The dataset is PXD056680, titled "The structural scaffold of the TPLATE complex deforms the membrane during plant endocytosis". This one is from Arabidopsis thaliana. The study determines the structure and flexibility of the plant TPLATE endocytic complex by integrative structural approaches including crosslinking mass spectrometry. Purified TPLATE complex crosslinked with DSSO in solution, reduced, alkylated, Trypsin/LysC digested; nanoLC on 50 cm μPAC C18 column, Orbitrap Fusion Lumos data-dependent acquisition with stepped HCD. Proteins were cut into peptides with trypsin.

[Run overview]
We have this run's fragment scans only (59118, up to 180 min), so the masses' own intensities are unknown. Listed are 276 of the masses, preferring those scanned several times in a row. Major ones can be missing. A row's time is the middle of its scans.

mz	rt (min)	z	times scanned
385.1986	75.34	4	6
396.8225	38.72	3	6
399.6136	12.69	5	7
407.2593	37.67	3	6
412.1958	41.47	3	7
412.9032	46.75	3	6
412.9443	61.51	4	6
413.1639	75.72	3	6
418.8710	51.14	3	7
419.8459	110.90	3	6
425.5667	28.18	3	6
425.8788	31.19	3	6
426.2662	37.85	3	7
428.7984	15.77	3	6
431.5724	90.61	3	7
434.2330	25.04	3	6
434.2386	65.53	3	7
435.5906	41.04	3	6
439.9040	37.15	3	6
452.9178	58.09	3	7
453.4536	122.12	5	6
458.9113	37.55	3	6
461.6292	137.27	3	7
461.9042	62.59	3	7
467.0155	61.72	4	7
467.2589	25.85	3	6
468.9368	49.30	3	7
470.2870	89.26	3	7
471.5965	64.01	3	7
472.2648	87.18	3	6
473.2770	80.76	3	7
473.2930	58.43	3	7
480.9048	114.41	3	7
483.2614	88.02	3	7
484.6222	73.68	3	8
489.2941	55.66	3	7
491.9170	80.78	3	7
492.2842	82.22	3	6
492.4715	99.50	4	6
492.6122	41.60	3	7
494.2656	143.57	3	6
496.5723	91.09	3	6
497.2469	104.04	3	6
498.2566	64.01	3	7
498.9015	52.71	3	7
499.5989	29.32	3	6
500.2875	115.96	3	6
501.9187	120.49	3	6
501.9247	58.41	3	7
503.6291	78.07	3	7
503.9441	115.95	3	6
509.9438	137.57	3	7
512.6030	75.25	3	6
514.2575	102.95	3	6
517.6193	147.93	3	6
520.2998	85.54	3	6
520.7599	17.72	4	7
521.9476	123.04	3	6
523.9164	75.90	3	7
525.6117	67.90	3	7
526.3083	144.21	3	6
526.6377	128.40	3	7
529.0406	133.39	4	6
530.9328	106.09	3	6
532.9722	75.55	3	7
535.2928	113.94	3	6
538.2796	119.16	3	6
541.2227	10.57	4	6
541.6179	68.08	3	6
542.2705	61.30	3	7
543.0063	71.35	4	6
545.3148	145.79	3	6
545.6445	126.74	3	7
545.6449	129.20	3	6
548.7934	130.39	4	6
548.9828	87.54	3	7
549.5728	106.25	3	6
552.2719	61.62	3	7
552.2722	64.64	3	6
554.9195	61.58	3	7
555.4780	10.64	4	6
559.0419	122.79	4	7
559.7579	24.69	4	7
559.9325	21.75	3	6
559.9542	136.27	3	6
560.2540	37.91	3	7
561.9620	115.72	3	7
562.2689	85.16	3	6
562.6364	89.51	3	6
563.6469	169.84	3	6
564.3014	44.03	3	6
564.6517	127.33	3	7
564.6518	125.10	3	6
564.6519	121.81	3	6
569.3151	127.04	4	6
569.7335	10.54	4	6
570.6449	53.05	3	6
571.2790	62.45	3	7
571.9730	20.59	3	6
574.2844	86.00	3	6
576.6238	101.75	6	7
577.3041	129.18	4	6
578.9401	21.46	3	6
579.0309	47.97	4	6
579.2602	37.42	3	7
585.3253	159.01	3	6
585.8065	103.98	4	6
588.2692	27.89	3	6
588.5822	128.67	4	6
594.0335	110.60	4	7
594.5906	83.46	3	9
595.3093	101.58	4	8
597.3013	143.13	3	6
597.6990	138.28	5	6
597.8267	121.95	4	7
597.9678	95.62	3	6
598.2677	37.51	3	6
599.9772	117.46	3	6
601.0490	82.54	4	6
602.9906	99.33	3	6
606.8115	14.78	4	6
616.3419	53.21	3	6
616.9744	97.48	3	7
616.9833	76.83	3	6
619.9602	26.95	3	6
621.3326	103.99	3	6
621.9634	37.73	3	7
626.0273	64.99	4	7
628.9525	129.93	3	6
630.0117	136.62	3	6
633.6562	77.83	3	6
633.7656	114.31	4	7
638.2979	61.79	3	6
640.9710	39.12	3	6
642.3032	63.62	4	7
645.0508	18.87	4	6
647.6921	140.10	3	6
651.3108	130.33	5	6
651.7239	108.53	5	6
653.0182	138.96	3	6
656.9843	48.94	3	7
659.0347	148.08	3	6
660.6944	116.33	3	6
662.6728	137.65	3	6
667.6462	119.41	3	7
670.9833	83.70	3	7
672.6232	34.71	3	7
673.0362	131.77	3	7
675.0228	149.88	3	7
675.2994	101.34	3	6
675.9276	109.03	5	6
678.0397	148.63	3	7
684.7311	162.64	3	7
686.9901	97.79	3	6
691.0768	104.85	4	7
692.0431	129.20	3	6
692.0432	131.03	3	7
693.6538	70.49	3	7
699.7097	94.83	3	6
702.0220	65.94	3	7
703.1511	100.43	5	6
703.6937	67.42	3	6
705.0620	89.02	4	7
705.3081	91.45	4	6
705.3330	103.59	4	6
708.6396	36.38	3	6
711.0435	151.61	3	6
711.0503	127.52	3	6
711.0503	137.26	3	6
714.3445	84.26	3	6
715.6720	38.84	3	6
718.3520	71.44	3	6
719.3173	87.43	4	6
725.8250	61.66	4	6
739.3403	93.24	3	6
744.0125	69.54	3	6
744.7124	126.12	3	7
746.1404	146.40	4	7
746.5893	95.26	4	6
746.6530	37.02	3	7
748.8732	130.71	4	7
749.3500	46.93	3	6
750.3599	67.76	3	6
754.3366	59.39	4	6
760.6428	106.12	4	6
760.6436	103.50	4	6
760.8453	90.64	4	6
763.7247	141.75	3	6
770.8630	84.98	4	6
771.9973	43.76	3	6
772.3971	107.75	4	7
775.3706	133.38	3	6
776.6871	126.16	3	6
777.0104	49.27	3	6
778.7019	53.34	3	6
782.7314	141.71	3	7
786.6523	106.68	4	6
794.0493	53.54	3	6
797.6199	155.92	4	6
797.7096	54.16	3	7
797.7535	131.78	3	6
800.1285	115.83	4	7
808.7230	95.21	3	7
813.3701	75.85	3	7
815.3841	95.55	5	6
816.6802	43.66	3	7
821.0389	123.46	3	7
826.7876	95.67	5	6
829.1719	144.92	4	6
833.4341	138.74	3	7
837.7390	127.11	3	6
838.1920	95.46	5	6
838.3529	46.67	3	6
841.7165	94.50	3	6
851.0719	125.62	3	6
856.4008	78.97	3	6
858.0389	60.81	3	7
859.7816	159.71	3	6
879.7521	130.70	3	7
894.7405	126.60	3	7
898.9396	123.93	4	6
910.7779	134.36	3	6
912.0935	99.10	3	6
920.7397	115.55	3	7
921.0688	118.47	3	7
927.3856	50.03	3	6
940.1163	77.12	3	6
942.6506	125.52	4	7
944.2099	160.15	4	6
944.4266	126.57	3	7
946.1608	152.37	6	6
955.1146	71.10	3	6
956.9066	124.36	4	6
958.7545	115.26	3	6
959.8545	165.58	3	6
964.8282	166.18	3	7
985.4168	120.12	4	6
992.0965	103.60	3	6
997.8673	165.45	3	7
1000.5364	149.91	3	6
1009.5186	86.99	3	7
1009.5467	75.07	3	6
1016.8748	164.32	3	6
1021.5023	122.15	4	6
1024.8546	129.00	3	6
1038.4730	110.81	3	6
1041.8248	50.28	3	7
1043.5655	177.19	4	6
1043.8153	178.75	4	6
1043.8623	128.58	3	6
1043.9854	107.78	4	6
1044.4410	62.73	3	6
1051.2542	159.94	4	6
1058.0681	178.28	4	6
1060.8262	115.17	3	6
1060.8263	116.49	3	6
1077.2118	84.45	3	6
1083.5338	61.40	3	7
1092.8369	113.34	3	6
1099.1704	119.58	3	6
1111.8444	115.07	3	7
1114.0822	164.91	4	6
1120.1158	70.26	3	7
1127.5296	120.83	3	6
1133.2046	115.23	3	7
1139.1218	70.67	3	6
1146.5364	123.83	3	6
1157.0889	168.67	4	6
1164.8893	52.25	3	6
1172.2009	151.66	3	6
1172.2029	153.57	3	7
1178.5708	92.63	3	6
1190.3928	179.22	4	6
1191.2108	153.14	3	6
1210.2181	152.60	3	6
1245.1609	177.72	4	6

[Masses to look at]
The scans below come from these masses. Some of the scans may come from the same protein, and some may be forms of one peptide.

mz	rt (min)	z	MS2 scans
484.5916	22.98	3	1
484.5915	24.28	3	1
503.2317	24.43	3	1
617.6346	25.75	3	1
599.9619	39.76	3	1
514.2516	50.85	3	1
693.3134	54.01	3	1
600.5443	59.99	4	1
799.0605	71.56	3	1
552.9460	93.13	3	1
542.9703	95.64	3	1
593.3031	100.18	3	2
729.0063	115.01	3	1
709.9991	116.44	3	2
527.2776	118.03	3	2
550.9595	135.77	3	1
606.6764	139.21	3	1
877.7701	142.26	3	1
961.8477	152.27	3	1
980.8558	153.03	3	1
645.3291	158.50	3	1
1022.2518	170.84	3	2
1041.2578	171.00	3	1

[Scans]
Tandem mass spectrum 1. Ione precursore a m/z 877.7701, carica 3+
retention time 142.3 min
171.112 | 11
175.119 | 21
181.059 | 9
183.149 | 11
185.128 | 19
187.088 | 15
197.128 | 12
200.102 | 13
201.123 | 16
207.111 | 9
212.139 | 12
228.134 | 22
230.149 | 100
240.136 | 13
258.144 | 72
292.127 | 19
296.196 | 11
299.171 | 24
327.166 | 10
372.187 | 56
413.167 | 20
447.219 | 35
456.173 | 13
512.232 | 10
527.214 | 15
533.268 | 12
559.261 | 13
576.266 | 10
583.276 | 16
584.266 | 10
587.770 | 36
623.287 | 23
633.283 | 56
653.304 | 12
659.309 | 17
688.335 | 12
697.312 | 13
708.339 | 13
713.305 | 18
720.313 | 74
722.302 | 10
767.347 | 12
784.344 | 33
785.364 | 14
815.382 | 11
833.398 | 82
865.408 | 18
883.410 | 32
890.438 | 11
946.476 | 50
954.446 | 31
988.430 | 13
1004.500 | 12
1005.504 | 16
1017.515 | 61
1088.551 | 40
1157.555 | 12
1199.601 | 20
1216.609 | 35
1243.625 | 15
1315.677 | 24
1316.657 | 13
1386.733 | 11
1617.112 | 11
Annotation:
* 447.22 = y4
* 576.27 = y5
* 633.28 = y6
* 720.31 = y7
* 833.40 = y8
* 946.48 = y9
* 1017.52 = y10
* 1088.55 = y11
* 1216.61 = y12
* 1315.68 = y13
* 1386.73 = y14
* 258.14 = b2
* 372.19 = b3
* 584.27 = b5
* 713.31 = b6
* 784.34 = b7
* 883.41 = b8
* 954.45 = b9
* 187.09 = y3-NH3^2
* 815.38 = y8-H2O
* 1199.60 = y12-NH3
* 240.14 = b2-H2O
* 865.41 = b8-H2O
* 230.15 = a2
* 171.11 = internal-AV
* 185.13 = internal-AI
* 200.10 = internal-QA
* 201.12 = internal-LS
* 228.13 = internal-IN
* 292.13 = internal-AYG
* 299.17 = internal-AVQ
* 413.17 = internal-PDEA
* 456.17 = internal-NPDE
* 512.23 = internal-PDEAV
Hits:
#1 (+57.02)-SINPDEAVAYGAAVQAAILSGEGNEK	50%

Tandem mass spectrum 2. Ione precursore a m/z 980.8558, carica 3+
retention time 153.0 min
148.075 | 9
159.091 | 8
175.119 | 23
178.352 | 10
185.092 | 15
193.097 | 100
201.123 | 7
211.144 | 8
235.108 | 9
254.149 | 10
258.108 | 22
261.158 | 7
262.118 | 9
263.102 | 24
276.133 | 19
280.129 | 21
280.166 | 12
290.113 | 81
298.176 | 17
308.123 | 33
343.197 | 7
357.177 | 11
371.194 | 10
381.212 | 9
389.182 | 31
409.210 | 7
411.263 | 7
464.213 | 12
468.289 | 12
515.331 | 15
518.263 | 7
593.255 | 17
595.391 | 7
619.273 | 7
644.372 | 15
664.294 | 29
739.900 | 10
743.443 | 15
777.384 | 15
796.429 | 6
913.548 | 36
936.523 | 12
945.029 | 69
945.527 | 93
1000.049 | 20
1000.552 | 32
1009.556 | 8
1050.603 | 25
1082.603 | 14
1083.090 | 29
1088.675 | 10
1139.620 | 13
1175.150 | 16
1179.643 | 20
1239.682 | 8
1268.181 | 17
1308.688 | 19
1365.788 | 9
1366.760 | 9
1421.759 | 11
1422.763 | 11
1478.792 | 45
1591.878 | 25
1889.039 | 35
Annotation:
* 175.12 = y1
* 515.33 = y4
* 644.37 = y5
* 743.44 = y6
* 913.55 = y8
* 1050.60 = y9
* 1179.64 = y10
* 1308.69 = y11
* 1421.76 = y12
* 1478.79 = y13
* 739.90 = y13^2
* 1591.88 = y14
* 1889.04 = y17
* 945.03 = y17^2
* 308.12 = b2
* 464.21 = b4
* 593.26 = b5
* 664.29 = b6
* 777.38 = b7
* 936.52 = y17-NH3^2
* 1000.05 = y18-H2O^2
* 1000.55 = y18-NH3^2
* 290.11 = b2-H2O
* 389.18 = b3-H2O
* 193.10 = a1
* 280.13 = a2
* 185.09 = internal-PS
* 201.12 = internal-SI
* 258.11 = internal-EQ
* 261.16 = internal-LF
* 276.13 = internal-FQ
* 280.17 = internal-PSI-H2O
* 298.18 = internal-PSI
* 357.18 = internal-VEQ
* 371.19 = internal-EQL
* 411.26 = internal-PSIL
* 945.53 = y17^2 13C
* 1422.76 = y12 13C
Hits:
#1 (+57.02)-YSVGEALFQPSILGLEEHGIVEQLVR	75%

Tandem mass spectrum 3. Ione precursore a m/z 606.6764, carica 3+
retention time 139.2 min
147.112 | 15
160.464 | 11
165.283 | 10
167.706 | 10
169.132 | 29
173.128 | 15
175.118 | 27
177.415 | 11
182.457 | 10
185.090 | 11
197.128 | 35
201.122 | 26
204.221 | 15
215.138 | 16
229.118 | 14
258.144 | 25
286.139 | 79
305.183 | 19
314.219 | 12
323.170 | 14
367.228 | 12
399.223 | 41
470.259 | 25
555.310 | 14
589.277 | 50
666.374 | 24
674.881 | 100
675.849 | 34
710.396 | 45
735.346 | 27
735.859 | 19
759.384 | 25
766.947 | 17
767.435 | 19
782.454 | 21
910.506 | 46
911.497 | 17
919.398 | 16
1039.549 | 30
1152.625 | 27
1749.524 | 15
Annotation:
* 147.11 = y1
* 305.18 = y3
* 782.45 = y7
* 910.51 = y9
* 1039.55 = y10
* 1152.63 = y11
* 674.88 = y13^2
* 710.40 = y14^2
* 766.95 = y15^2
* 286.14 = b2
* 399.22 = b3
* 470.26 = b4
* 666.37 = b6
* 201.12 = y4-NH3^2
* 258.14 = a2
* 169.13 = internal-PV-CO
* 197.13 = internal-PV
* 229.12 = internal-DI
Hits:
#1 (+57.02)-IDIAPVLEGAVQHIASK	65%
#2 ID(+57.02)IAPVLEGAVQHIASK	5%
The peaks do not settle the modification site.

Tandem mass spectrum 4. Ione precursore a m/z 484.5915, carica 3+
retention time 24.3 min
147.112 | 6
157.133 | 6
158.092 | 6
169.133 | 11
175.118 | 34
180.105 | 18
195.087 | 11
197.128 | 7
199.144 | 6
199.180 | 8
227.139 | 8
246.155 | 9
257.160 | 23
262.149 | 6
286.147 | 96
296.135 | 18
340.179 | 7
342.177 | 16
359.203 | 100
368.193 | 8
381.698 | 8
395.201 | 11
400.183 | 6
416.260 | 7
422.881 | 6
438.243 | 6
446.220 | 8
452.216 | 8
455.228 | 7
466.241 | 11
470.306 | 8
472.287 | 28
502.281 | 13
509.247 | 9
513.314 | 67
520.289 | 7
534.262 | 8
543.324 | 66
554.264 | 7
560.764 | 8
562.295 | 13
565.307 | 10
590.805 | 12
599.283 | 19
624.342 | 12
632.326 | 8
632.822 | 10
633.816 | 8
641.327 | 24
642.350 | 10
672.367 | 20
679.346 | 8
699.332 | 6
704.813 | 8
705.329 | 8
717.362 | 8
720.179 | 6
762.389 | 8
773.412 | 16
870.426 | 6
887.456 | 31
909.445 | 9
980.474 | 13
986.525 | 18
Annotation:
* 175.12 = y1
* 262.15 = y2
* 359.20 = y3
* 180.11 = y3^2
* 472.29 = y4
* 543.32 = y5
* 672.37 = y6
* 773.41 = y7
* 887.46 = y8
* 986.53 = y9
* 562.30 = y10^2
* 590.81 = y11^2
* 641.33 = y12^2
* 466.24 = b4
* 565.31 = b5
* 679.35 = b6
* 340.18 = b6^2
* 909.45 = b8
* 455.23 = b8^2
* 980.47 = b9
* 158.09 = y1-NH3
* 342.18 = y3-NH3
* 870.43 = y8-NH3
* 632.33 = y12-H2O^2
* 632.82 = y12-NH3^2
* 762.39 = b7-H2O
* 381.70 = b7-H2O^2
* 446.22 = b8-H2O^2
* 438.24 = a4
* 195.09 = internal-GH
* 296.14 = internal-TGH
* 395.20 = internal-TGHV
Hits:
#1 (+57.02)-LTGHVNTEALPSR	80%

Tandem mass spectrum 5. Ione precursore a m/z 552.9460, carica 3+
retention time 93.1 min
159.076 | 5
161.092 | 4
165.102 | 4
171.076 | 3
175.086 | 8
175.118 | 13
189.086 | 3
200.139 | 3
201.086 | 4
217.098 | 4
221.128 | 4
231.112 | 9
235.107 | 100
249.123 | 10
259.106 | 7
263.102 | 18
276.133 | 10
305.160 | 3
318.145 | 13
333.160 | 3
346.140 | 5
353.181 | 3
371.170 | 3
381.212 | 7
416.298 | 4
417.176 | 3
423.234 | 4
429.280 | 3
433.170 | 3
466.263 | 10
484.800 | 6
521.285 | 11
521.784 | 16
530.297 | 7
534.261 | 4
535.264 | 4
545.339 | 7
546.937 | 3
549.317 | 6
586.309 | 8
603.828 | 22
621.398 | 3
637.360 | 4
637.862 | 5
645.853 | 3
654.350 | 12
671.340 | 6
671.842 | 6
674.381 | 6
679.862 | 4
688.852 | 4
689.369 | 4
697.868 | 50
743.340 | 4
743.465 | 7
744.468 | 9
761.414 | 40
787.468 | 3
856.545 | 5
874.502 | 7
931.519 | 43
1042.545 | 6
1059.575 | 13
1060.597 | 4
Annotation:
* 175.12 = y1
* 416.30 = y3
* 545.34 = y4
* 674.38 = y5
* 761.41 = y6
* 381.21 = y6^2
* 874.50 = y7
* 931.52 = y8
* 466.26 = y8^2
* 1059.58 = y9
* 530.30 = y9^2
* 603.83 = y10^2
* 654.35 = y11^2
* 697.87 = y12^2
* 263.10 = b2
* 200.14 = y3-NH3^2
* 1042.55 = y9-NH3
* 521.29 = y9-H2O^2
* 521.78 = y9-NH3^2
* 688.85 = y12-H2O^2
* 433.17 = b4-H2O
* 235.11 = a2
* 546.94 = parent-H2O^3
* 161.09 = internal-ST-CO
* 171.08 = internal-ST-H2O
* 189.09 = internal-ST
* 221.13 = internal-TF-CO
* 231.11 = internal-TF-H2O
* 249.12 = internal-TF
* 276.13 = internal-FQ
Hits:
#1 DFSTFQGISEELKR	99%

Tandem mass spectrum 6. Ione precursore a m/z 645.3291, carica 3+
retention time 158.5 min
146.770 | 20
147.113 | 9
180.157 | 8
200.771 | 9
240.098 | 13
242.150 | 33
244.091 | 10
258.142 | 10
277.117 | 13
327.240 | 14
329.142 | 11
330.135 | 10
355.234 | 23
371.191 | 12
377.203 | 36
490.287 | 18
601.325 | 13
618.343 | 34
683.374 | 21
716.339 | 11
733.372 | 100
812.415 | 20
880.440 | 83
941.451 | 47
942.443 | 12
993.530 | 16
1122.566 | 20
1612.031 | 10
Annotation:
* 147.11 = y1
* 377.20 = y3
* 490.29 = y4
* 618.34 = y5
* 733.37 = y6
* 880.44 = y7
* 993.53 = y8
* 1122.57 = y9
* 242.15 = b3
* 355.23 = b4
* 683.37 = b7
* 812.42 = b8
* 941.45 = b9
* 258.14 = y2-H2O
* 601.33 = y5-NH3
* 716.34 = y6-NH3
* 327.24 = a4
* 244.09 = internal-DQ
* 371.19 = internal-IEQ
Hits:
#1 AGLIEQAEELFDQITEK	99%

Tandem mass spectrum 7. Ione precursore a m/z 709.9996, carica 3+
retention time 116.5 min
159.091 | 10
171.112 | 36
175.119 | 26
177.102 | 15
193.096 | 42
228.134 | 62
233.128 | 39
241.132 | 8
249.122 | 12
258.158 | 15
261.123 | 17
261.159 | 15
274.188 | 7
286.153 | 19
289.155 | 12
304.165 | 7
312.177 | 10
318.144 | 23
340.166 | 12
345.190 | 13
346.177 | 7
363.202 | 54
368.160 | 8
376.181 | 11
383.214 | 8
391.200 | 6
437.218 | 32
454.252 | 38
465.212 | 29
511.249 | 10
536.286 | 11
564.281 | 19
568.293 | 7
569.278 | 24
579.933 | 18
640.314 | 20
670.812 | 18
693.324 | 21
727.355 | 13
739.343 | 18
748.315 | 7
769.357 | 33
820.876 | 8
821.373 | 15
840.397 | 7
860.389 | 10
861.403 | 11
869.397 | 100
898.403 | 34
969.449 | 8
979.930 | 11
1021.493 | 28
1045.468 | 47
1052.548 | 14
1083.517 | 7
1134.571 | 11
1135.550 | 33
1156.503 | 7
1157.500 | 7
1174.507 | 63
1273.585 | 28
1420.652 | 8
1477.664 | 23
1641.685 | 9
Annotation:
* 175.12 = y1
* 312.18 = y2
* 383.21 = y3
* 454.25 = y4
* 569.28 = y5
* 640.31 = y6
* 769.36 = y7
* 898.40 = y8
* 1045.47 = y9
* 1174.51 = y10
* 1273.59 = y11
* 1420.65 = y12
* 1477.66 = y13
* 739.34 = y13^2
* 820.88 = y14^2
* 869.40 = y15^2
* 171.11 = b2
* 228.13 = b3
* 391.20 = b4
* 1083.52 = b10
* 376.18 = y7-H2O^2
* 1156.50 = y10-H2O
* 860.39 = y15-H2O^2
* 363.20 = a4
* 233.13 = internal-YP-CO
* 261.12 = internal-YP
* 304.17 = internal-GFV
* 318.14 = internal-GYP
* 368.16 = internal-YGF
* 465.21 = internal-PYGF
* 564.28 = internal-PYGFV
* 693.32 = internal-PYGFVE
* 821.37 = y14^2 13C
* 1157.50 = y10-H2O 13C
Hits:
#1 GLGYPYGFVEFEEADAAHR	99%

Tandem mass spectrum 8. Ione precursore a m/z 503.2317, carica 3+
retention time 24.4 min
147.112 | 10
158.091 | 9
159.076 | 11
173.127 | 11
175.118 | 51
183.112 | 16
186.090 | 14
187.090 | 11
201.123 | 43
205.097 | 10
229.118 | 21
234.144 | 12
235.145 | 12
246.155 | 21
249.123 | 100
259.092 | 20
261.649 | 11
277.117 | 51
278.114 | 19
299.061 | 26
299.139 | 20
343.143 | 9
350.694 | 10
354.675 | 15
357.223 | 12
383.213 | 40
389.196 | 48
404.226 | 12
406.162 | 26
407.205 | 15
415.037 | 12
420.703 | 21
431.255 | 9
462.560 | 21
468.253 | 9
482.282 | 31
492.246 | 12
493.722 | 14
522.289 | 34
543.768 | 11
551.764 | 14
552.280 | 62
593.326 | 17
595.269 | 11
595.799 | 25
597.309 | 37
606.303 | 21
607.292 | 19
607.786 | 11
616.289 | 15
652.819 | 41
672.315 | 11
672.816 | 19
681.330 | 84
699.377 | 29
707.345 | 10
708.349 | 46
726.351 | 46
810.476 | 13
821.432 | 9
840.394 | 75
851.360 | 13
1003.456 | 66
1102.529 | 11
Annotation:
* 175.12 = y1
* 246.16 = y2
* 383.21 = y3
* 482.28 = y4
* 597.31 = y5
* 726.35 = y6
* 840.39 = y7
* 420.70 = y7^2
* 1003.46 = y8
* 1102.53 = y9
* 551.76 = y9^2
* 616.29 = y10^2
* 277.12 = b2
* 406.16 = b3
* 158.09 = y1-NH3
* 354.68 = y6-H2O^2
* 493.72 = y8-NH3^2
* 249.12 = a2
* 201.12 = internal-EV-CO
* 229.12 = internal-EV
* 259.09 = internal-EE
* 278.11 = internal-YN
Hits:
#1 FEEVYNEDVHAR	99%

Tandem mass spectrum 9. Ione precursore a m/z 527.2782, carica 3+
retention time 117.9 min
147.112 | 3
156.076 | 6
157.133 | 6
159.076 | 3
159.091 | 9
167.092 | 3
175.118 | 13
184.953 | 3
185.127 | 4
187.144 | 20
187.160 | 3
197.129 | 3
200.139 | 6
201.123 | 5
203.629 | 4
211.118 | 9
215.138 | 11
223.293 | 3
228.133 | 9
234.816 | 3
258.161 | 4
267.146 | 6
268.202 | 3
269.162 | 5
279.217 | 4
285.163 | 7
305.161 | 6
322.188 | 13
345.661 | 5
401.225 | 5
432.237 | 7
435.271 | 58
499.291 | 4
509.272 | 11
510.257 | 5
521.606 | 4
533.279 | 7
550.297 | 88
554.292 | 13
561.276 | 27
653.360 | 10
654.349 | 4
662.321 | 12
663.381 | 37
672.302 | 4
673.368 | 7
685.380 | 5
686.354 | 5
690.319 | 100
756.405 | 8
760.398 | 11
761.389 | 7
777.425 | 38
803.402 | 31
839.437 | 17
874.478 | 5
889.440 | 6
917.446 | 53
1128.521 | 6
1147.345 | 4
Annotation:
* 175.12 = y1
* 322.19 = y2
* 435.27 = y3
* 550.30 = y4
* 663.38 = y5
* 777.43 = y6
* 285.16 = b2
* 432.24 = b3
* 561.28 = b4
* 690.32 = b5
* 345.66 = b5^2
* 803.40 = b6
* 917.45 = b7
* 305.16 = y2-NH3
* 760.40 = y6-NH3
* 672.30 = b5-H2O
* 1128.52 = b9-NH3
* 533.28 = a4
* 662.32 = a5
* 521.61 = parent-NH3^3
* 200.14 = internal-LN-CO
* 228.13 = internal-LN
Hits:
#1 (+57.02)-ARFEELNIDLFR	60%
#2 ARFE(+57.02)ELNIDLFR	5%
The peaks do not settle the modification site.

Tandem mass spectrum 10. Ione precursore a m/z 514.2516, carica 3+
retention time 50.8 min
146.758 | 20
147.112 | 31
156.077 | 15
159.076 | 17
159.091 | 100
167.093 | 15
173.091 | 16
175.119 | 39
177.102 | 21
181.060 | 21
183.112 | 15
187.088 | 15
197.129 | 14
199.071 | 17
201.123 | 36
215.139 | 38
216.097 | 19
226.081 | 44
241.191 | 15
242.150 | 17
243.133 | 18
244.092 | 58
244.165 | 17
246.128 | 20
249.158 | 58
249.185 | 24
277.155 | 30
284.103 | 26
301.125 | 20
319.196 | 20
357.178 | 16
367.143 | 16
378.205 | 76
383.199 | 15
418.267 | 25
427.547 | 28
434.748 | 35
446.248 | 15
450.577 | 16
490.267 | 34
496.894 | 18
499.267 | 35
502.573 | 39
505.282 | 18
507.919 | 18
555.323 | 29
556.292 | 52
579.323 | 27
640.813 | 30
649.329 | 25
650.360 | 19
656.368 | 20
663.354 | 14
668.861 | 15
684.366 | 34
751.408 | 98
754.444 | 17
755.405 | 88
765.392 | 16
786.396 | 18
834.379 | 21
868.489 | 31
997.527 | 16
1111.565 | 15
Annotation:
* 147.11 = y1
* 319.20 = y3
* 418.27 = y4
* 555.32 = y5
* 684.37 = y6
* 755.41 = y7
* 378.21 = y7^2
* 868.49 = y8
* 434.75 = y8^2
* 997.53 = y9
* 499.27 = y9^2
* 1111.57 = y10
* 556.29 = y10^2
* 649.33 = y11^2
* 244.09 = b2
* 201.12 = y4-NH3^2
* 490.27 = y9-H2O^2
* 640.81 = y11-NH3^2
* 226.08 = b2-H2O
* 216.10 = a2
* 173.09 = internal-AT
* 215.14 = internal-EI-CO
* 243.13 = internal-EI
* 357.18 = internal-NEI
* 159.09 = Imm-W
Hits:
#1 ENWNEIAEHVATK	99%

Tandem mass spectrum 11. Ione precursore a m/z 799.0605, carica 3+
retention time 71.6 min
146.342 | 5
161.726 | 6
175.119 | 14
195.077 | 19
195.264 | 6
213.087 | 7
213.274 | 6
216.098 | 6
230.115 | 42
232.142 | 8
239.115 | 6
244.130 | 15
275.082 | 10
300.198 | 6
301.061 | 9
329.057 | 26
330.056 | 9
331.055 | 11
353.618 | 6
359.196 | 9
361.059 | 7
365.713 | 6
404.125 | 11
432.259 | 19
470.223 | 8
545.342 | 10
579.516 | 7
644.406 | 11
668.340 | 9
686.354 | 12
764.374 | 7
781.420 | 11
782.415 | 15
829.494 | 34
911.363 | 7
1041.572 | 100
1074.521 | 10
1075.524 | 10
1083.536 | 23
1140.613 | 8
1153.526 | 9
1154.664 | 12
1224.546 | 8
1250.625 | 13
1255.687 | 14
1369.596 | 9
Annotation:
* 175.12 = y1
* 232.14 = y2
* 432.26 = y4
* 545.34 = y5
* 644.41 = y6
* 829.49 = y8
* 1041.57 = y10
* 1154.66 = y11
* 1083.54 = y19^2
* 230.12 = b2
* 1074.52 = y19-H2O^2
* 213.09 = b2-NH3
* 239.12 = internal-HT
* 275.08 = internal-NC(+57.02)
* 404.13 = internal-NC(+57.02)E
Hits:
#1 TQNC(+57.02)EIEQHTLPDGQVISIGR	99%

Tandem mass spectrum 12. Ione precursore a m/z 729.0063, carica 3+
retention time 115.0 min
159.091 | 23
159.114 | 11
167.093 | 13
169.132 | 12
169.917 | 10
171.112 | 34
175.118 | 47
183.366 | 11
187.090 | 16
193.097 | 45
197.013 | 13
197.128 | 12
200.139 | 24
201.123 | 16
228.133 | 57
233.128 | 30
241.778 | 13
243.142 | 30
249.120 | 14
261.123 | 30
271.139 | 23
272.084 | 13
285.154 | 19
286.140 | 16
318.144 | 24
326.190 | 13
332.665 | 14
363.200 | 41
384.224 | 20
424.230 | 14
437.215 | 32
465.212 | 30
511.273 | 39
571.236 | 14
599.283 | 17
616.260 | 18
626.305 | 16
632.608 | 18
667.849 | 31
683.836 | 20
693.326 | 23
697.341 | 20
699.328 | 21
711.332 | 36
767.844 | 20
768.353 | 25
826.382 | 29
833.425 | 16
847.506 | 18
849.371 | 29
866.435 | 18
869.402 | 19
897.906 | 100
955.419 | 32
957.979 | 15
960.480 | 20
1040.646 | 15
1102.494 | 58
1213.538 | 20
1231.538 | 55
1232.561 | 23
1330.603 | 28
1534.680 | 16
Against scan 7, the neutral mass is about 57.02 Da heavier. The peaks in common include that scan's b2, b3 and y1. Moved by the same mass: scan 7's y4 to 511.27, y5 to 626.31, y6 to 697.34, y7 to 826.38, y8 to 955.42.
Annotation:
* 175.12 = y1
* 511.27 = y4
* 626.31 = y5
* 697.34 = y6
* 826.38 = y7
* 955.42 = y8
* 1102.49 = y9
* 1231.54 = y10
* 616.26 = y10^2
* 1330.60 = y11
* 1534.68 = y13
* 767.84 = y13^2
* 849.37 = y14^2
* 897.91 = y15^2
* 171.11 = b2
* 228.13 = b3
* 1213.54 = y10-H2O
* 200.14 = a3
* 233.13 = internal-YP-CO
* 261.12 = internal-YP
* 318.14 = internal-GYP
* 465.21 = internal-PYGF
* 693.33 = internal-PYGFVE
* 768.35 = y13^2 13C
Hits:
#1 GLGYPYGFVEFEEADAAH(+57.02)R	70%

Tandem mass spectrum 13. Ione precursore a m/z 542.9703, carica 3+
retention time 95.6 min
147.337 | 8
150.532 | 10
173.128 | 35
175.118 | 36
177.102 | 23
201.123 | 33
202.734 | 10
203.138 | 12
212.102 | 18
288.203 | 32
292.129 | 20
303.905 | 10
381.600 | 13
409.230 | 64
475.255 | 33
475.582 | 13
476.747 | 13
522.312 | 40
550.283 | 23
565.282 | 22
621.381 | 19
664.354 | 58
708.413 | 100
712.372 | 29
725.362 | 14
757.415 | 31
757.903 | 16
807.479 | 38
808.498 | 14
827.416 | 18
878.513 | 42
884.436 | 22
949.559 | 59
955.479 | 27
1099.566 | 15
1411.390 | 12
Annotation:
* 175.12 = y1
* 409.23 = y3
* 522.31 = y4
* 621.38 = y5
* 708.41 = y6
* 807.48 = y7
* 878.51 = y8
* 949.56 = y9
* 757.42 = y15^2
* 201.12 = b2
* 173.13 = a2
* 292.13 = internal-GSF
Hits:
#1 ISSGSFVAAVSVLPHR	99%

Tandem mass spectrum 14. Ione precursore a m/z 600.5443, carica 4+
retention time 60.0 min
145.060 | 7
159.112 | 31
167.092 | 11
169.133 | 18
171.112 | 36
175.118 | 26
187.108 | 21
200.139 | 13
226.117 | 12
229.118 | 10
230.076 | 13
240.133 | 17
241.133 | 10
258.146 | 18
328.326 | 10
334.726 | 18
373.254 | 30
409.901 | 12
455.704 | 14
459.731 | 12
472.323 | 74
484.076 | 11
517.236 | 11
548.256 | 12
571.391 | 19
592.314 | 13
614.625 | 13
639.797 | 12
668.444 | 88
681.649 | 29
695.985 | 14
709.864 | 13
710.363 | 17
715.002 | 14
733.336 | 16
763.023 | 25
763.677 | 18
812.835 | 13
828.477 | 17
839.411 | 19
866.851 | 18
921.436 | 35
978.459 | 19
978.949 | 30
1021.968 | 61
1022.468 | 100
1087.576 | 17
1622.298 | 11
Annotation:
* 175.12 = y1
* 373.25 = y3
* 472.32 = y4
* 571.39 = y5
* 668.44 = y6
* 334.73 = y6^2
* 828.48 = y7
* 1087.58 = y9
* 709.86 = y11^2
* 839.41 = y13^2
* 978.46 = y15^2
* 1021.97 = y16^2
* 681.65 = y16^3
* 171.11 = b2
* 258.15 = b3
* 240.13 = b3-H2O
* 145.06 = internal-GS
* 159.11 = internal-SV-CO
* 187.11 = internal-SV
* 710.36 = y11^2 13C
* 1022.47 = y16^2 13C
Hits:
#1 LGSVSDYC(+57.02)VH(+57.02)HC(+57.02)VC(+57.02)PVVVVR	35%
#2 LGSVSDYC(+57.02)VHH(+57.02)C(+57.02)VC(+57.02)PVVVVR	35%
The peaks do not settle the modification site.

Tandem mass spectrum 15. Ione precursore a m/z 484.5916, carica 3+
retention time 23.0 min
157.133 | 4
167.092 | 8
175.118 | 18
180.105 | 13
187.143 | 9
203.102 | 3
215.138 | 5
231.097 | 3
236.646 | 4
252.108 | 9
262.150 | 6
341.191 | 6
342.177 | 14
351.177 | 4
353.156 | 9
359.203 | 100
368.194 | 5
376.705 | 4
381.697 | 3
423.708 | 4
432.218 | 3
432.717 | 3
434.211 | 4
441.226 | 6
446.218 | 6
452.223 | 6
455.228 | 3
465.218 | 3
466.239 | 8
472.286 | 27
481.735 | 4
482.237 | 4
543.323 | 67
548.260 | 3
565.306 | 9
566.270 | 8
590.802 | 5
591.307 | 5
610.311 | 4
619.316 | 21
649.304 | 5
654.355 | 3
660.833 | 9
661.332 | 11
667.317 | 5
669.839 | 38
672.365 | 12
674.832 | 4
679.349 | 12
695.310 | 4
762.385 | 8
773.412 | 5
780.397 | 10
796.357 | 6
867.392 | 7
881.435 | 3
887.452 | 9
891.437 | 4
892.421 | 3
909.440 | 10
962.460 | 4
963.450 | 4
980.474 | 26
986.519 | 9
Annotation:
* 175.12 = y1
* 262.15 = y2
* 359.20 = y3
* 180.11 = y3^2
* 472.29 = y4
* 236.65 = y4^2
* 543.32 = y5
* 672.37 = y6
* 773.41 = y7
* 887.45 = y8
* 986.52 = y9
* 590.80 = y10^2
* 619.32 = y11^2
* 669.84 = y12^2
* 215.14 = b2
* 466.24 = b4
* 565.31 = b5
* 679.35 = b6
* 780.40 = b7
* 909.44 = b8
* 455.23 = b8^2
* 980.47 = b9
* 341.19 = y3-H2O
* 342.18 = y3-NH3
* 654.36 = y6-H2O
* 610.31 = y11-H2O^2
* 660.83 = y12-H2O^2
* 762.39 = b7-H2O
* 381.70 = b7-H2O^2
* 892.42 = b8-NH3
* 446.22 = b8-H2O^2
* 962.46 = b9-H2O
* 963.45 = b9-NH3
* 481.74 = b9-H2O^2
* 187.14 = a2
* 203.10 = internal-TE-CO
* 231.10 = internal-TE
* 252.11 = internal-GH(+57.02)
* 351.18 = internal-GH(+57.02)V
* 353.16 = internal-TGH(+57.02)
* 452.22 = internal-TGH(+57.02)V
* 465.22 = internal-GH(+57.02)VN
* 482.24 = b9-H2O^2 13C
* 591.31 = y10^2 13C
* 661.33 = y12-H2O^2 13C
Hits:
#1 LTGH(+57.02)VNTEALPSR	90%

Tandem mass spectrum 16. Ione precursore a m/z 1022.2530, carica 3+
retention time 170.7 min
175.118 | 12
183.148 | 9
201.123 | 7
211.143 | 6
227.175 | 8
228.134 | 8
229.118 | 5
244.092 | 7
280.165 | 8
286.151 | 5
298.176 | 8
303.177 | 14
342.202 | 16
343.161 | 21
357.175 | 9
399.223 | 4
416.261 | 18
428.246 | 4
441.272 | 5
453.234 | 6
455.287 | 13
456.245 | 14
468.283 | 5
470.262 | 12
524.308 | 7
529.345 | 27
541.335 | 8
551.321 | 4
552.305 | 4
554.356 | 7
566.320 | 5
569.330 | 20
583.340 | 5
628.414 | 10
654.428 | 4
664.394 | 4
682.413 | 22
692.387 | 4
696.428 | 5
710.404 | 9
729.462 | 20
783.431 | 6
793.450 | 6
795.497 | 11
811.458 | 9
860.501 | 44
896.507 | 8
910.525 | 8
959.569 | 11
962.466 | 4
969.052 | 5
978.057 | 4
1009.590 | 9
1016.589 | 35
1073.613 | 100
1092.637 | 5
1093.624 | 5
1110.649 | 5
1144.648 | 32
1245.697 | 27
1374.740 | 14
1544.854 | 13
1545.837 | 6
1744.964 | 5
Annotation:
* 175.12 = y1
* 303.18 = y2
* 416.26 = y3
* 529.35 = y4
* 628.41 = y5
* 729.46 = y6
* 860.50 = y7
* 959.57 = y8
* 1016.59 = y9
* 1073.61 = y10
* 1144.65 = y11
* 1245.70 = y12
* 1374.74 = y13
* 1544.85 = y15
* 1744.96 = y17
* 978.06 = y19^2
* 228.13 = b2
* 343.16 = b3
* 456.25 = b4
* 569.33 = b5
* 682.41 = b6
* 795.50 = b7
* 910.53 = b8
* 1009.59 = b9
* 1110.65 = b10
* 286.15 = y2-NH3
* 969.05 = y19-H2O^2
* 551.32 = b5-H2O
* 552.31 = b5-NH3
* 1092.64 = b10-H2O
* 541.34 = a5
* 183.15 = internal-PL-CO
* 201.12 = internal-VT
* 211.14 = internal-PL
* 227.18 = internal-LL
* 229.12 = internal-DL
* 244.09 = internal-QD
* 280.17 = internal-VTP-H2O
* 298.18 = internal-VTP
* 342.20 = internal-DLL
* 357.18 = internal-QDL
* 399.22 = internal-TPLS
* 441.27 = internal-LLDV
* 455.29 = internal-DLLL
* 468.28 = internal-PLSLG
* 470.26 = internal-QDLL
Hits:
#1 VQDLLLLDVTPLSLGLETAGGVMTVLIQR	99%

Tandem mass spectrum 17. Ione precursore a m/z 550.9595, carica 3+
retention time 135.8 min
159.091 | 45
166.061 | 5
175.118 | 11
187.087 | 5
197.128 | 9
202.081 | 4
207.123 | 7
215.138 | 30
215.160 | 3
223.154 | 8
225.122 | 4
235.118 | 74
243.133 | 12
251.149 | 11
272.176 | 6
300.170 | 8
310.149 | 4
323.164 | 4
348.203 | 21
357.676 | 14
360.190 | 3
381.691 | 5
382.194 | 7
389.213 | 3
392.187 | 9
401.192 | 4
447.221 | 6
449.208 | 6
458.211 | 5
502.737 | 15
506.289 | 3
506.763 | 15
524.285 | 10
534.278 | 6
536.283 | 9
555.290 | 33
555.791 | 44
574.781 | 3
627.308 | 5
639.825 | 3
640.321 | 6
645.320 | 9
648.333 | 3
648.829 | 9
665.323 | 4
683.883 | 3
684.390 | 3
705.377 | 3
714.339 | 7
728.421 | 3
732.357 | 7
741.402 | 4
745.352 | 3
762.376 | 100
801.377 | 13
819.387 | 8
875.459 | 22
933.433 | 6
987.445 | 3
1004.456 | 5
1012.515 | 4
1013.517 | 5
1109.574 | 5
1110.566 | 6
Annotation:
* 175.12 = y1
* 389.21 = y3
* 536.28 = y4
* 665.32 = y5
* 762.38 = y6
* 381.69 = y6^2
* 875.46 = y7
* 1012.52 = y8
* 506.76 = y8^2
* 1109.57 = y9
* 555.29 = y9^2
* 648.33 = y10^2
* 243.13 = b2
* 745.35 = y6-NH3
* 225.12 = b2-H2O
* 524.29 = b4-H2O
* 215.14 = a2
* 207.12 = internal-PH-CO
* 223.15 = internal-HI-CO
* 235.12 = internal-PH
* 251.15 = internal-HI
* 272.18 = internal-LW-CO
* 300.17 = internal-LW
* 348.20 = internal-PHI
* 534.28 = internal-LWPH
* 159.09 = Imm-W
* 555.79 = y9^2 13C
* 1013.52 = y8 13C
Hits:
#1 ELLWPHIPEFVDR	99%

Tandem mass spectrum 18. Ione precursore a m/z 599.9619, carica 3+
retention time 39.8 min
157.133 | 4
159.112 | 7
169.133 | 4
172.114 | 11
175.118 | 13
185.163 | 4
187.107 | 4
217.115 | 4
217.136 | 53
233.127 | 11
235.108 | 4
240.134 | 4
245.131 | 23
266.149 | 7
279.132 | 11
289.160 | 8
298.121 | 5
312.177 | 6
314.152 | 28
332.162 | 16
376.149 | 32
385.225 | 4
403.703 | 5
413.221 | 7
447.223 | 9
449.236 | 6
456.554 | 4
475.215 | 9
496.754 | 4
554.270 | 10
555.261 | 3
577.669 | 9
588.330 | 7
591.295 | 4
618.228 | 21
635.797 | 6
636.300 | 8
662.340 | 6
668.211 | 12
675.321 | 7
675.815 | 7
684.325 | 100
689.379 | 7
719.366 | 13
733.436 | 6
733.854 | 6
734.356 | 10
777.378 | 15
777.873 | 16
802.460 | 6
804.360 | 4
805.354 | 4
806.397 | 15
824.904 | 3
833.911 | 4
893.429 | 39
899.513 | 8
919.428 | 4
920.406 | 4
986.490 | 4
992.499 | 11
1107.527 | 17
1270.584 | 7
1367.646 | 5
Annotation:
* 175.12 = y1
* 312.18 = y2
* 449.24 = y3
* 662.34 = y6
* 719.37 = y7
* 806.40 = y8
* 403.70 = y8^2
* 893.43 = y9
* 447.22 = y9^2
* 992.50 = y10
* 496.75 = y10^2
* 1107.53 = y11
* 554.27 = y11^2
* 1270.58 = y12
* 635.80 = y12^2
* 1367.65 = y13
* 684.33 = y13^2
* 733.85 = y14^2
* 777.38 = y15^2
* 833.91 = y16^2
* 245.13 = b2
* 332.16 = b3
* 675.32 = y13-H2O^2
* 675.82 = y13-NH3^2
* 824.90 = y16-H2O^2
* 314.15 = b3-H2O
* 413.22 = b4-H2O
* 217.14 = a2
* 159.11 = internal-SV-CO
* 187.11 = internal-SV
* 376.15 = internal-PYD
* 475.22 = internal-VPYD
* 636.30 = y12^2 13C
* 734.36 = y14^2 13C
* 777.87 = y15^2 13C
Hits:
#1 MLSVPYDVSSGGGVHHR	99%

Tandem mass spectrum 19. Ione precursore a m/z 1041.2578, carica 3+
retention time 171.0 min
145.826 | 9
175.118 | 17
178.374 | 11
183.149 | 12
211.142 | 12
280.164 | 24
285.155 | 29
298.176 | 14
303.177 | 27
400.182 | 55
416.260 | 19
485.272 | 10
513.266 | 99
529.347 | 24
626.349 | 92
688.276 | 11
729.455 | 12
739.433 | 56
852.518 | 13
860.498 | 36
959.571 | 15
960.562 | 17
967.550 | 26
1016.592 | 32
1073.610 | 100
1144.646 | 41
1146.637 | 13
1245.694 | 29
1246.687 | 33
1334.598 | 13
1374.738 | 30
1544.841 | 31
Compared with scan 16, the neutral mass is about 57.01 Da heavier. Shared peaks include scan 16's y7, y8, y9, y10, y11, y12, y13 and y15. Moved by the same mass: scan 16's b2 to 285.16, b3 to 400.18, b4 to 513.27, b5 to 626.35, b6 to 739.43.
Annotation:
* 175.12 = y1
* 303.18 = y2
* 416.26 = y3
* 529.35 = y4
* 729.46 = y6
* 860.50 = y7
* 959.57 = y8
* 1016.59 = y9
* 1073.61 = y10
* 1144.65 = y11
* 1245.69 = y12
* 1374.74 = y13
* 1544.84 = y15
* 285.16 = b2
* 400.18 = b3
* 513.27 = b4
* 626.35 = b5
* 739.43 = b6
* 852.52 = b7
* 967.55 = b8
* 485.27 = a4
* 183.15 = internal-PL-CO
* 211.14 = internal-PL
* 280.16 = internal-VTP-H2O
* 298.18 = internal-VTP
* 1246.69 = y12 13C
Hits:
#1 (+57.02)-VQDLLLLDVTPLSLGLETAGGVMTVLIQR	75%

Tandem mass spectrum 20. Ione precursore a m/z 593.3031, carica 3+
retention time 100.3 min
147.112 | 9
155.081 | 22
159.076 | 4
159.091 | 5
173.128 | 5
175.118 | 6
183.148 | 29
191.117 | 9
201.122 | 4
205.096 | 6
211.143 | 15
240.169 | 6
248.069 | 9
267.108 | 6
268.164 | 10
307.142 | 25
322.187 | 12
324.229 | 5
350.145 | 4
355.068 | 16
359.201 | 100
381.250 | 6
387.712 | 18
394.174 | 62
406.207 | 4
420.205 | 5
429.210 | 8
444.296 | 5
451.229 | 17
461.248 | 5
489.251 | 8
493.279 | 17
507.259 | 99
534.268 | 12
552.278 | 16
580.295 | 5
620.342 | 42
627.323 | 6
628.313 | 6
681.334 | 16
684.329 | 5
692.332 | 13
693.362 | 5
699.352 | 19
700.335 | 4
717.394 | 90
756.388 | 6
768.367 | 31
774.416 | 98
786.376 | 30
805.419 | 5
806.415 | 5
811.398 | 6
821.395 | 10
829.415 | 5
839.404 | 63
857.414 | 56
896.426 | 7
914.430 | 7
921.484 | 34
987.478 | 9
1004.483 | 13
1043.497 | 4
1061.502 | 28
Annotation:
* 147.11 = y1
* 307.14 = y2
* 394.17 = y3
* 507.26 = y4
* 620.34 = y5
* 717.39 = y6
* 359.20 = y6^2
* 774.42 = y7
* 387.71 = y7^2
* 921.48 = y8
* 461.25 = y8^2
* 322.19 = b3
* 451.23 = b4
* 552.28 = b5
* 786.38 = b7
* 857.41 = b8
* 429.21 = b8^2
* 1004.48 = b9
* 1061.50 = b10
* 489.25 = y4-H2O
* 534.27 = b5-H2O
* 681.33 = b6-H2O
* 768.37 = b7-H2O
* 839.40 = b8-H2O
* 420.21 = b8-H2O^2
* 1043.50 = b10-H2O
* 627.32 = b12-H2O^2
* 829.42 = a8
* 155.08 = internal-GP
* 159.08 = internal-SA
* 173.13 = internal-LS-CO
* 183.15 = internal-PI-CO
* 201.12 = internal-LS
* 205.10 = internal-FG
* 211.14 = internal-PI
* 248.07 = internal-SC(+57.02)
* 267.11 = internal-HE
* 268.16 = internal-GPI
* 324.23 = internal-PIL
* 381.25 = internal-GPIL
Hits:
#1 ALHETFSAFGPILSC(+57.02)K	99%

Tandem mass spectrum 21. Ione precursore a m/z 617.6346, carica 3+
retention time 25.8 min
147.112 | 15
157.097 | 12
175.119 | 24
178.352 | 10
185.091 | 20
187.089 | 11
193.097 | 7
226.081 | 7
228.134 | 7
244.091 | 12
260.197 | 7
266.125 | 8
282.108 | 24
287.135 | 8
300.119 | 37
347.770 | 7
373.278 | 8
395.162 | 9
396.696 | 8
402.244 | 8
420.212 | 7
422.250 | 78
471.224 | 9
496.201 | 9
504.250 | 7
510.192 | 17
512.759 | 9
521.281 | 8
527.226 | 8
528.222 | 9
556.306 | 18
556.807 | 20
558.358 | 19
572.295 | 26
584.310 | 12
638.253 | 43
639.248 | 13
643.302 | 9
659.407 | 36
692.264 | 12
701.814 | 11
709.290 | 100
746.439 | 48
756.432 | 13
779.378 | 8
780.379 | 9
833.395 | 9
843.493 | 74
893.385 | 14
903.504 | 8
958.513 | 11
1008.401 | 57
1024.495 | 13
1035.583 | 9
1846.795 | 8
Annotation:
* 147.11 = y1
* 260.20 = y2
* 373.28 = y3
* 558.36 = y5
* 659.41 = y6
* 746.44 = y7
* 843.49 = y8
* 422.25 = y8^2
* 958.51 = y9
* 244.09 = b2
* 510.19 = b4
* 638.25 = b5
* 709.29 = b6
* 893.39 = b8
* 1008.40 = b9
* 226.08 = b2-H2O
* 692.26 = b6-NH3
* 395.16 = b7-NH3^2
* 157.10 = internal-PS-CO
* 185.09 = internal-PS
* 266.13 = internal-HQ
* 282.11 = internal-PSD-H2O
* 287.14 = internal-TGQ
* 300.12 = internal-PSD
Hits:
#1 DQEHQAPSDPSTGQILK	99%

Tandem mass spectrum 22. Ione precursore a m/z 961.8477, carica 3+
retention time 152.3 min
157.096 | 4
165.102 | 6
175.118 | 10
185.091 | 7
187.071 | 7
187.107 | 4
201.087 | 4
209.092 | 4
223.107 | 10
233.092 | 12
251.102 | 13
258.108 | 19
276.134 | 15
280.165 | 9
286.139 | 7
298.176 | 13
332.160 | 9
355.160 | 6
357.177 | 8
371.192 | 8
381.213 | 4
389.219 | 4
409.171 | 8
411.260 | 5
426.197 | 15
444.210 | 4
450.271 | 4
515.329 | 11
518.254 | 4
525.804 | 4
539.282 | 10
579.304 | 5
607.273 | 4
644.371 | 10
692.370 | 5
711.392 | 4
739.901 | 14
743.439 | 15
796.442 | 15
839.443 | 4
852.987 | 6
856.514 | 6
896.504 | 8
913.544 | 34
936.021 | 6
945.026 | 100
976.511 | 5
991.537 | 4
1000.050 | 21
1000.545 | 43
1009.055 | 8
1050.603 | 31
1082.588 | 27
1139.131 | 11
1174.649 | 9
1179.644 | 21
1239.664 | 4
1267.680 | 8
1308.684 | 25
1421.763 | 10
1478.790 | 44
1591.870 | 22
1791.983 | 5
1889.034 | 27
Annotation:
* 175.12 = y1
* 515.33 = y4
* 644.37 = y5
* 743.44 = y6
* 913.54 = y8
* 1050.60 = y9
* 525.80 = y9^2
* 1179.64 = y10
* 1308.68 = y11
* 1421.76 = y12
* 711.39 = y12^2
* 1478.79 = y13
* 739.90 = y13^2
* 1591.87 = y14
* 796.44 = y14^2
* 852.99 = y15^2
* 1791.98 = y16
* 896.50 = y16^2
* 1889.03 = y17
* 945.03 = y17^2
* 1009.06 = y18^2
* 1082.59 = y19^2
* 1139.13 = y20^2
* 1174.65 = y21^2
* 1267.68 = y23^2
* 251.10 = b2
* 607.27 = b6
* 936.02 = y17-H2O^2
* 1000.05 = y18-H2O^2
* 1000.55 = y18-NH3^2
* 233.09 = b2-H2O
* 332.16 = b3-H2O
* 223.11 = a2
* 157.10 = internal-VG
* 185.09 = internal-PS
* 187.07 = internal-GE
* 187.11 = internal-SV
* 201.09 = internal-EA
* 258.11 = internal-EQ
* 276.13 = internal-FQ
* 280.17 = internal-PSI-H2O
* 286.14 = internal-VGE
* 298.18 = internal-PSI
* 357.18 = internal-VEQ
* 371.19 = internal-EQL
* 389.22 = internal-LFQ
* 411.26 = internal-PSIL
Hits:
#1 YSVGEALFQPSILGLEEHGIVEQLVR	99%

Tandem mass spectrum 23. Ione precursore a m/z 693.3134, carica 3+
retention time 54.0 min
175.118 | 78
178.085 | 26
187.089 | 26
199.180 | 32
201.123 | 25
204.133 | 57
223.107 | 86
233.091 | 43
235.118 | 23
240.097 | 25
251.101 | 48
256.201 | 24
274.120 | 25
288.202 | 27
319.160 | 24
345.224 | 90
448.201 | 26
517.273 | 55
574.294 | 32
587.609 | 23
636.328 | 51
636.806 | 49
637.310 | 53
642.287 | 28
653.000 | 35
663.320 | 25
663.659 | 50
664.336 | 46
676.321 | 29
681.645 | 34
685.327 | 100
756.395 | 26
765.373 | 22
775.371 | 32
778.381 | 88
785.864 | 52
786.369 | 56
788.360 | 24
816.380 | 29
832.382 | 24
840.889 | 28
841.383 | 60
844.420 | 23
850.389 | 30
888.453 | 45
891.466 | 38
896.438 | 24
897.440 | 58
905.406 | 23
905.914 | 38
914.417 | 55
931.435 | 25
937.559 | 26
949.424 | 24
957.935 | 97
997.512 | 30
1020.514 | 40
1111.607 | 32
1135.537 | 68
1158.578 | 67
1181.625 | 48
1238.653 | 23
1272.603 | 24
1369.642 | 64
Annotation:
* 175.12 = y1
* 345.22 = y3
* 517.27 = y5
* 664.34 = y6
* 778.38 = y7
* 891.47 = y8
* 1020.51 = y9
* 1135.54 = y10
* 1272.60 = y11
* 636.81 = y11^2
* 1369.64 = y12
* 685.33 = y12^2
* 785.86 = y14^2
* 914.42 = y16^2
* 957.94 = y17^2
* 251.10 = b2
* 676.32 = y12-H2O^2
* 840.89 = y15-H2O^2
* 841.38 = y15-NH3^2
* 905.41 = y16-H2O^2
* 905.91 = y16-NH3^2
* 949.42 = y17-NH3^2
* 233.09 = b2-H2O
* 223.11 = a2
* 235.12 = internal-PH
* 637.31 = y11^2 13C
* 786.37 = y14^2 13C
Hits:
#1 YSEQSNPHDEINFGDLGR	99%

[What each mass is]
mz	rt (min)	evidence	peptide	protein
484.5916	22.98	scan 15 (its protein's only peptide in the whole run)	LTGH(+57.02)VNTEALPSR	WHY2 (rests on one peptide)
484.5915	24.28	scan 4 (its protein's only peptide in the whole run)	(+57.02)-LTGHVNTEALPSR (uncertain)	WHY2, if the peptide is right (rests on one peptide)
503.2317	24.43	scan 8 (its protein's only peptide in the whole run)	FEEVYNEDVHAR	Uncharacterized protein At2g23480 (O80464) (rests on one peptide)
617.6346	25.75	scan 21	DQEHQAPSDPSTGQILK	RNA-binding protein-like (Q9FJK5)
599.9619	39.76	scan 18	MLSVPYDVSSGGGVHHR	PAB8
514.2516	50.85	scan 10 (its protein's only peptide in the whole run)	ENWNEIAEHVATK	SWI3D (rests on one peptide)
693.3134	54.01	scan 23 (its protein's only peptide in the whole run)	YSEQSNPHDEINFGDLGR	Ubiquitin carboxyl-terminal hydrolase-related protein (F4JCR3) (rests on one peptide)
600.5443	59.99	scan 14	LGSVSDYC(+57.02)VH(+57.02)HC(+57.02)VC(+57.02)PVVVVR (only a guess)	PHOS32 (or a close relative), if the peptide is right
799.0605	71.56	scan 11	TQNC(+57.02)EIEQHTLPDGQVISIGR	ARP7
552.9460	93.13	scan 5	DFSTFQGISEELKR	RNA-binding protein-like (Q9FJK5)
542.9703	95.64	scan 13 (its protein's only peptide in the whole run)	ISSGSFVAAVSVLPHR	Uncharacterized protein At1g09290 (Q8H122) (rests on one peptide)
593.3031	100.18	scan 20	ALHETFSAFGPILSC(+57.02)K	PAB8
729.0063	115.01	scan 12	GLGYPYGFVEFEEADAAH(+57.02)R (uncertain)	RNA-binding protein-like (Q9FJK5), if the peptide is right
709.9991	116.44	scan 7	GLGYPYGFVEFEEADAAHR	RNA-binding protein-like (Q9FJK5)
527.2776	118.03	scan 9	(+57.02)-ARFEELNIDLFR (uncertain)	HSP70-3, if the peptide is right
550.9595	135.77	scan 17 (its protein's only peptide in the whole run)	ELLWPHIPEFVDR	SPS2 (rests on one peptide)
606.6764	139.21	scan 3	(+57.02)-IDIAPVLEGAVQHIASK (uncertain)	ARP7, if the peptide is right
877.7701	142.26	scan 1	(+57.02)-SINPDEAVAYGAAVQAAILSGEGNEK (uncertain)	HSP70-3 (or a close relative), if the peptide is right
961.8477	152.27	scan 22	YSVGEALFQPSILGLEEHGIVEQLVR	ARP7
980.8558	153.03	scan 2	(+57.02)-YSVGEALFQPSILGLEEHGIVEQLVR (uncertain)	ARP7, if the peptide is right
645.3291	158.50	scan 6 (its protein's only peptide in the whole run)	AGLIEQAEELFDQITEK	PCMP-E42 (rests on one peptide)
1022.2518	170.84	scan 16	VQDLLLLDVTPLSLGLETAGGVMTVLIQR	HSP70-3
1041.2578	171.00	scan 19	(+57.02)-VQDLLLLDVTPLSLGLETAGGVMTVLIQR (uncertain)	HSP70-3, if the peptide is right

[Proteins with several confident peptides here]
- Scans 5, 7 and 21: 3 peptides of RNA-binding protein-like (Q9FJK5). These scans cover residues 56-69, 267-283 and 360-378 of its 461 residues. Scan 12 may belong here too.
- Scans 11 and 22: 2 peptides of Actin-related protein 7 (ARP7, Q8L4Y5). These scans cover residues 215-235 and 238-263 of its 363 residues. Scans 2 and 3 may belong here too.
- Scans 18 and 20: 2 peptides of Polyadenylate-binding protein 8 (PAB8, Q9FXA2). These scans cover residues 148-163 and 548-564 of its 671 residues.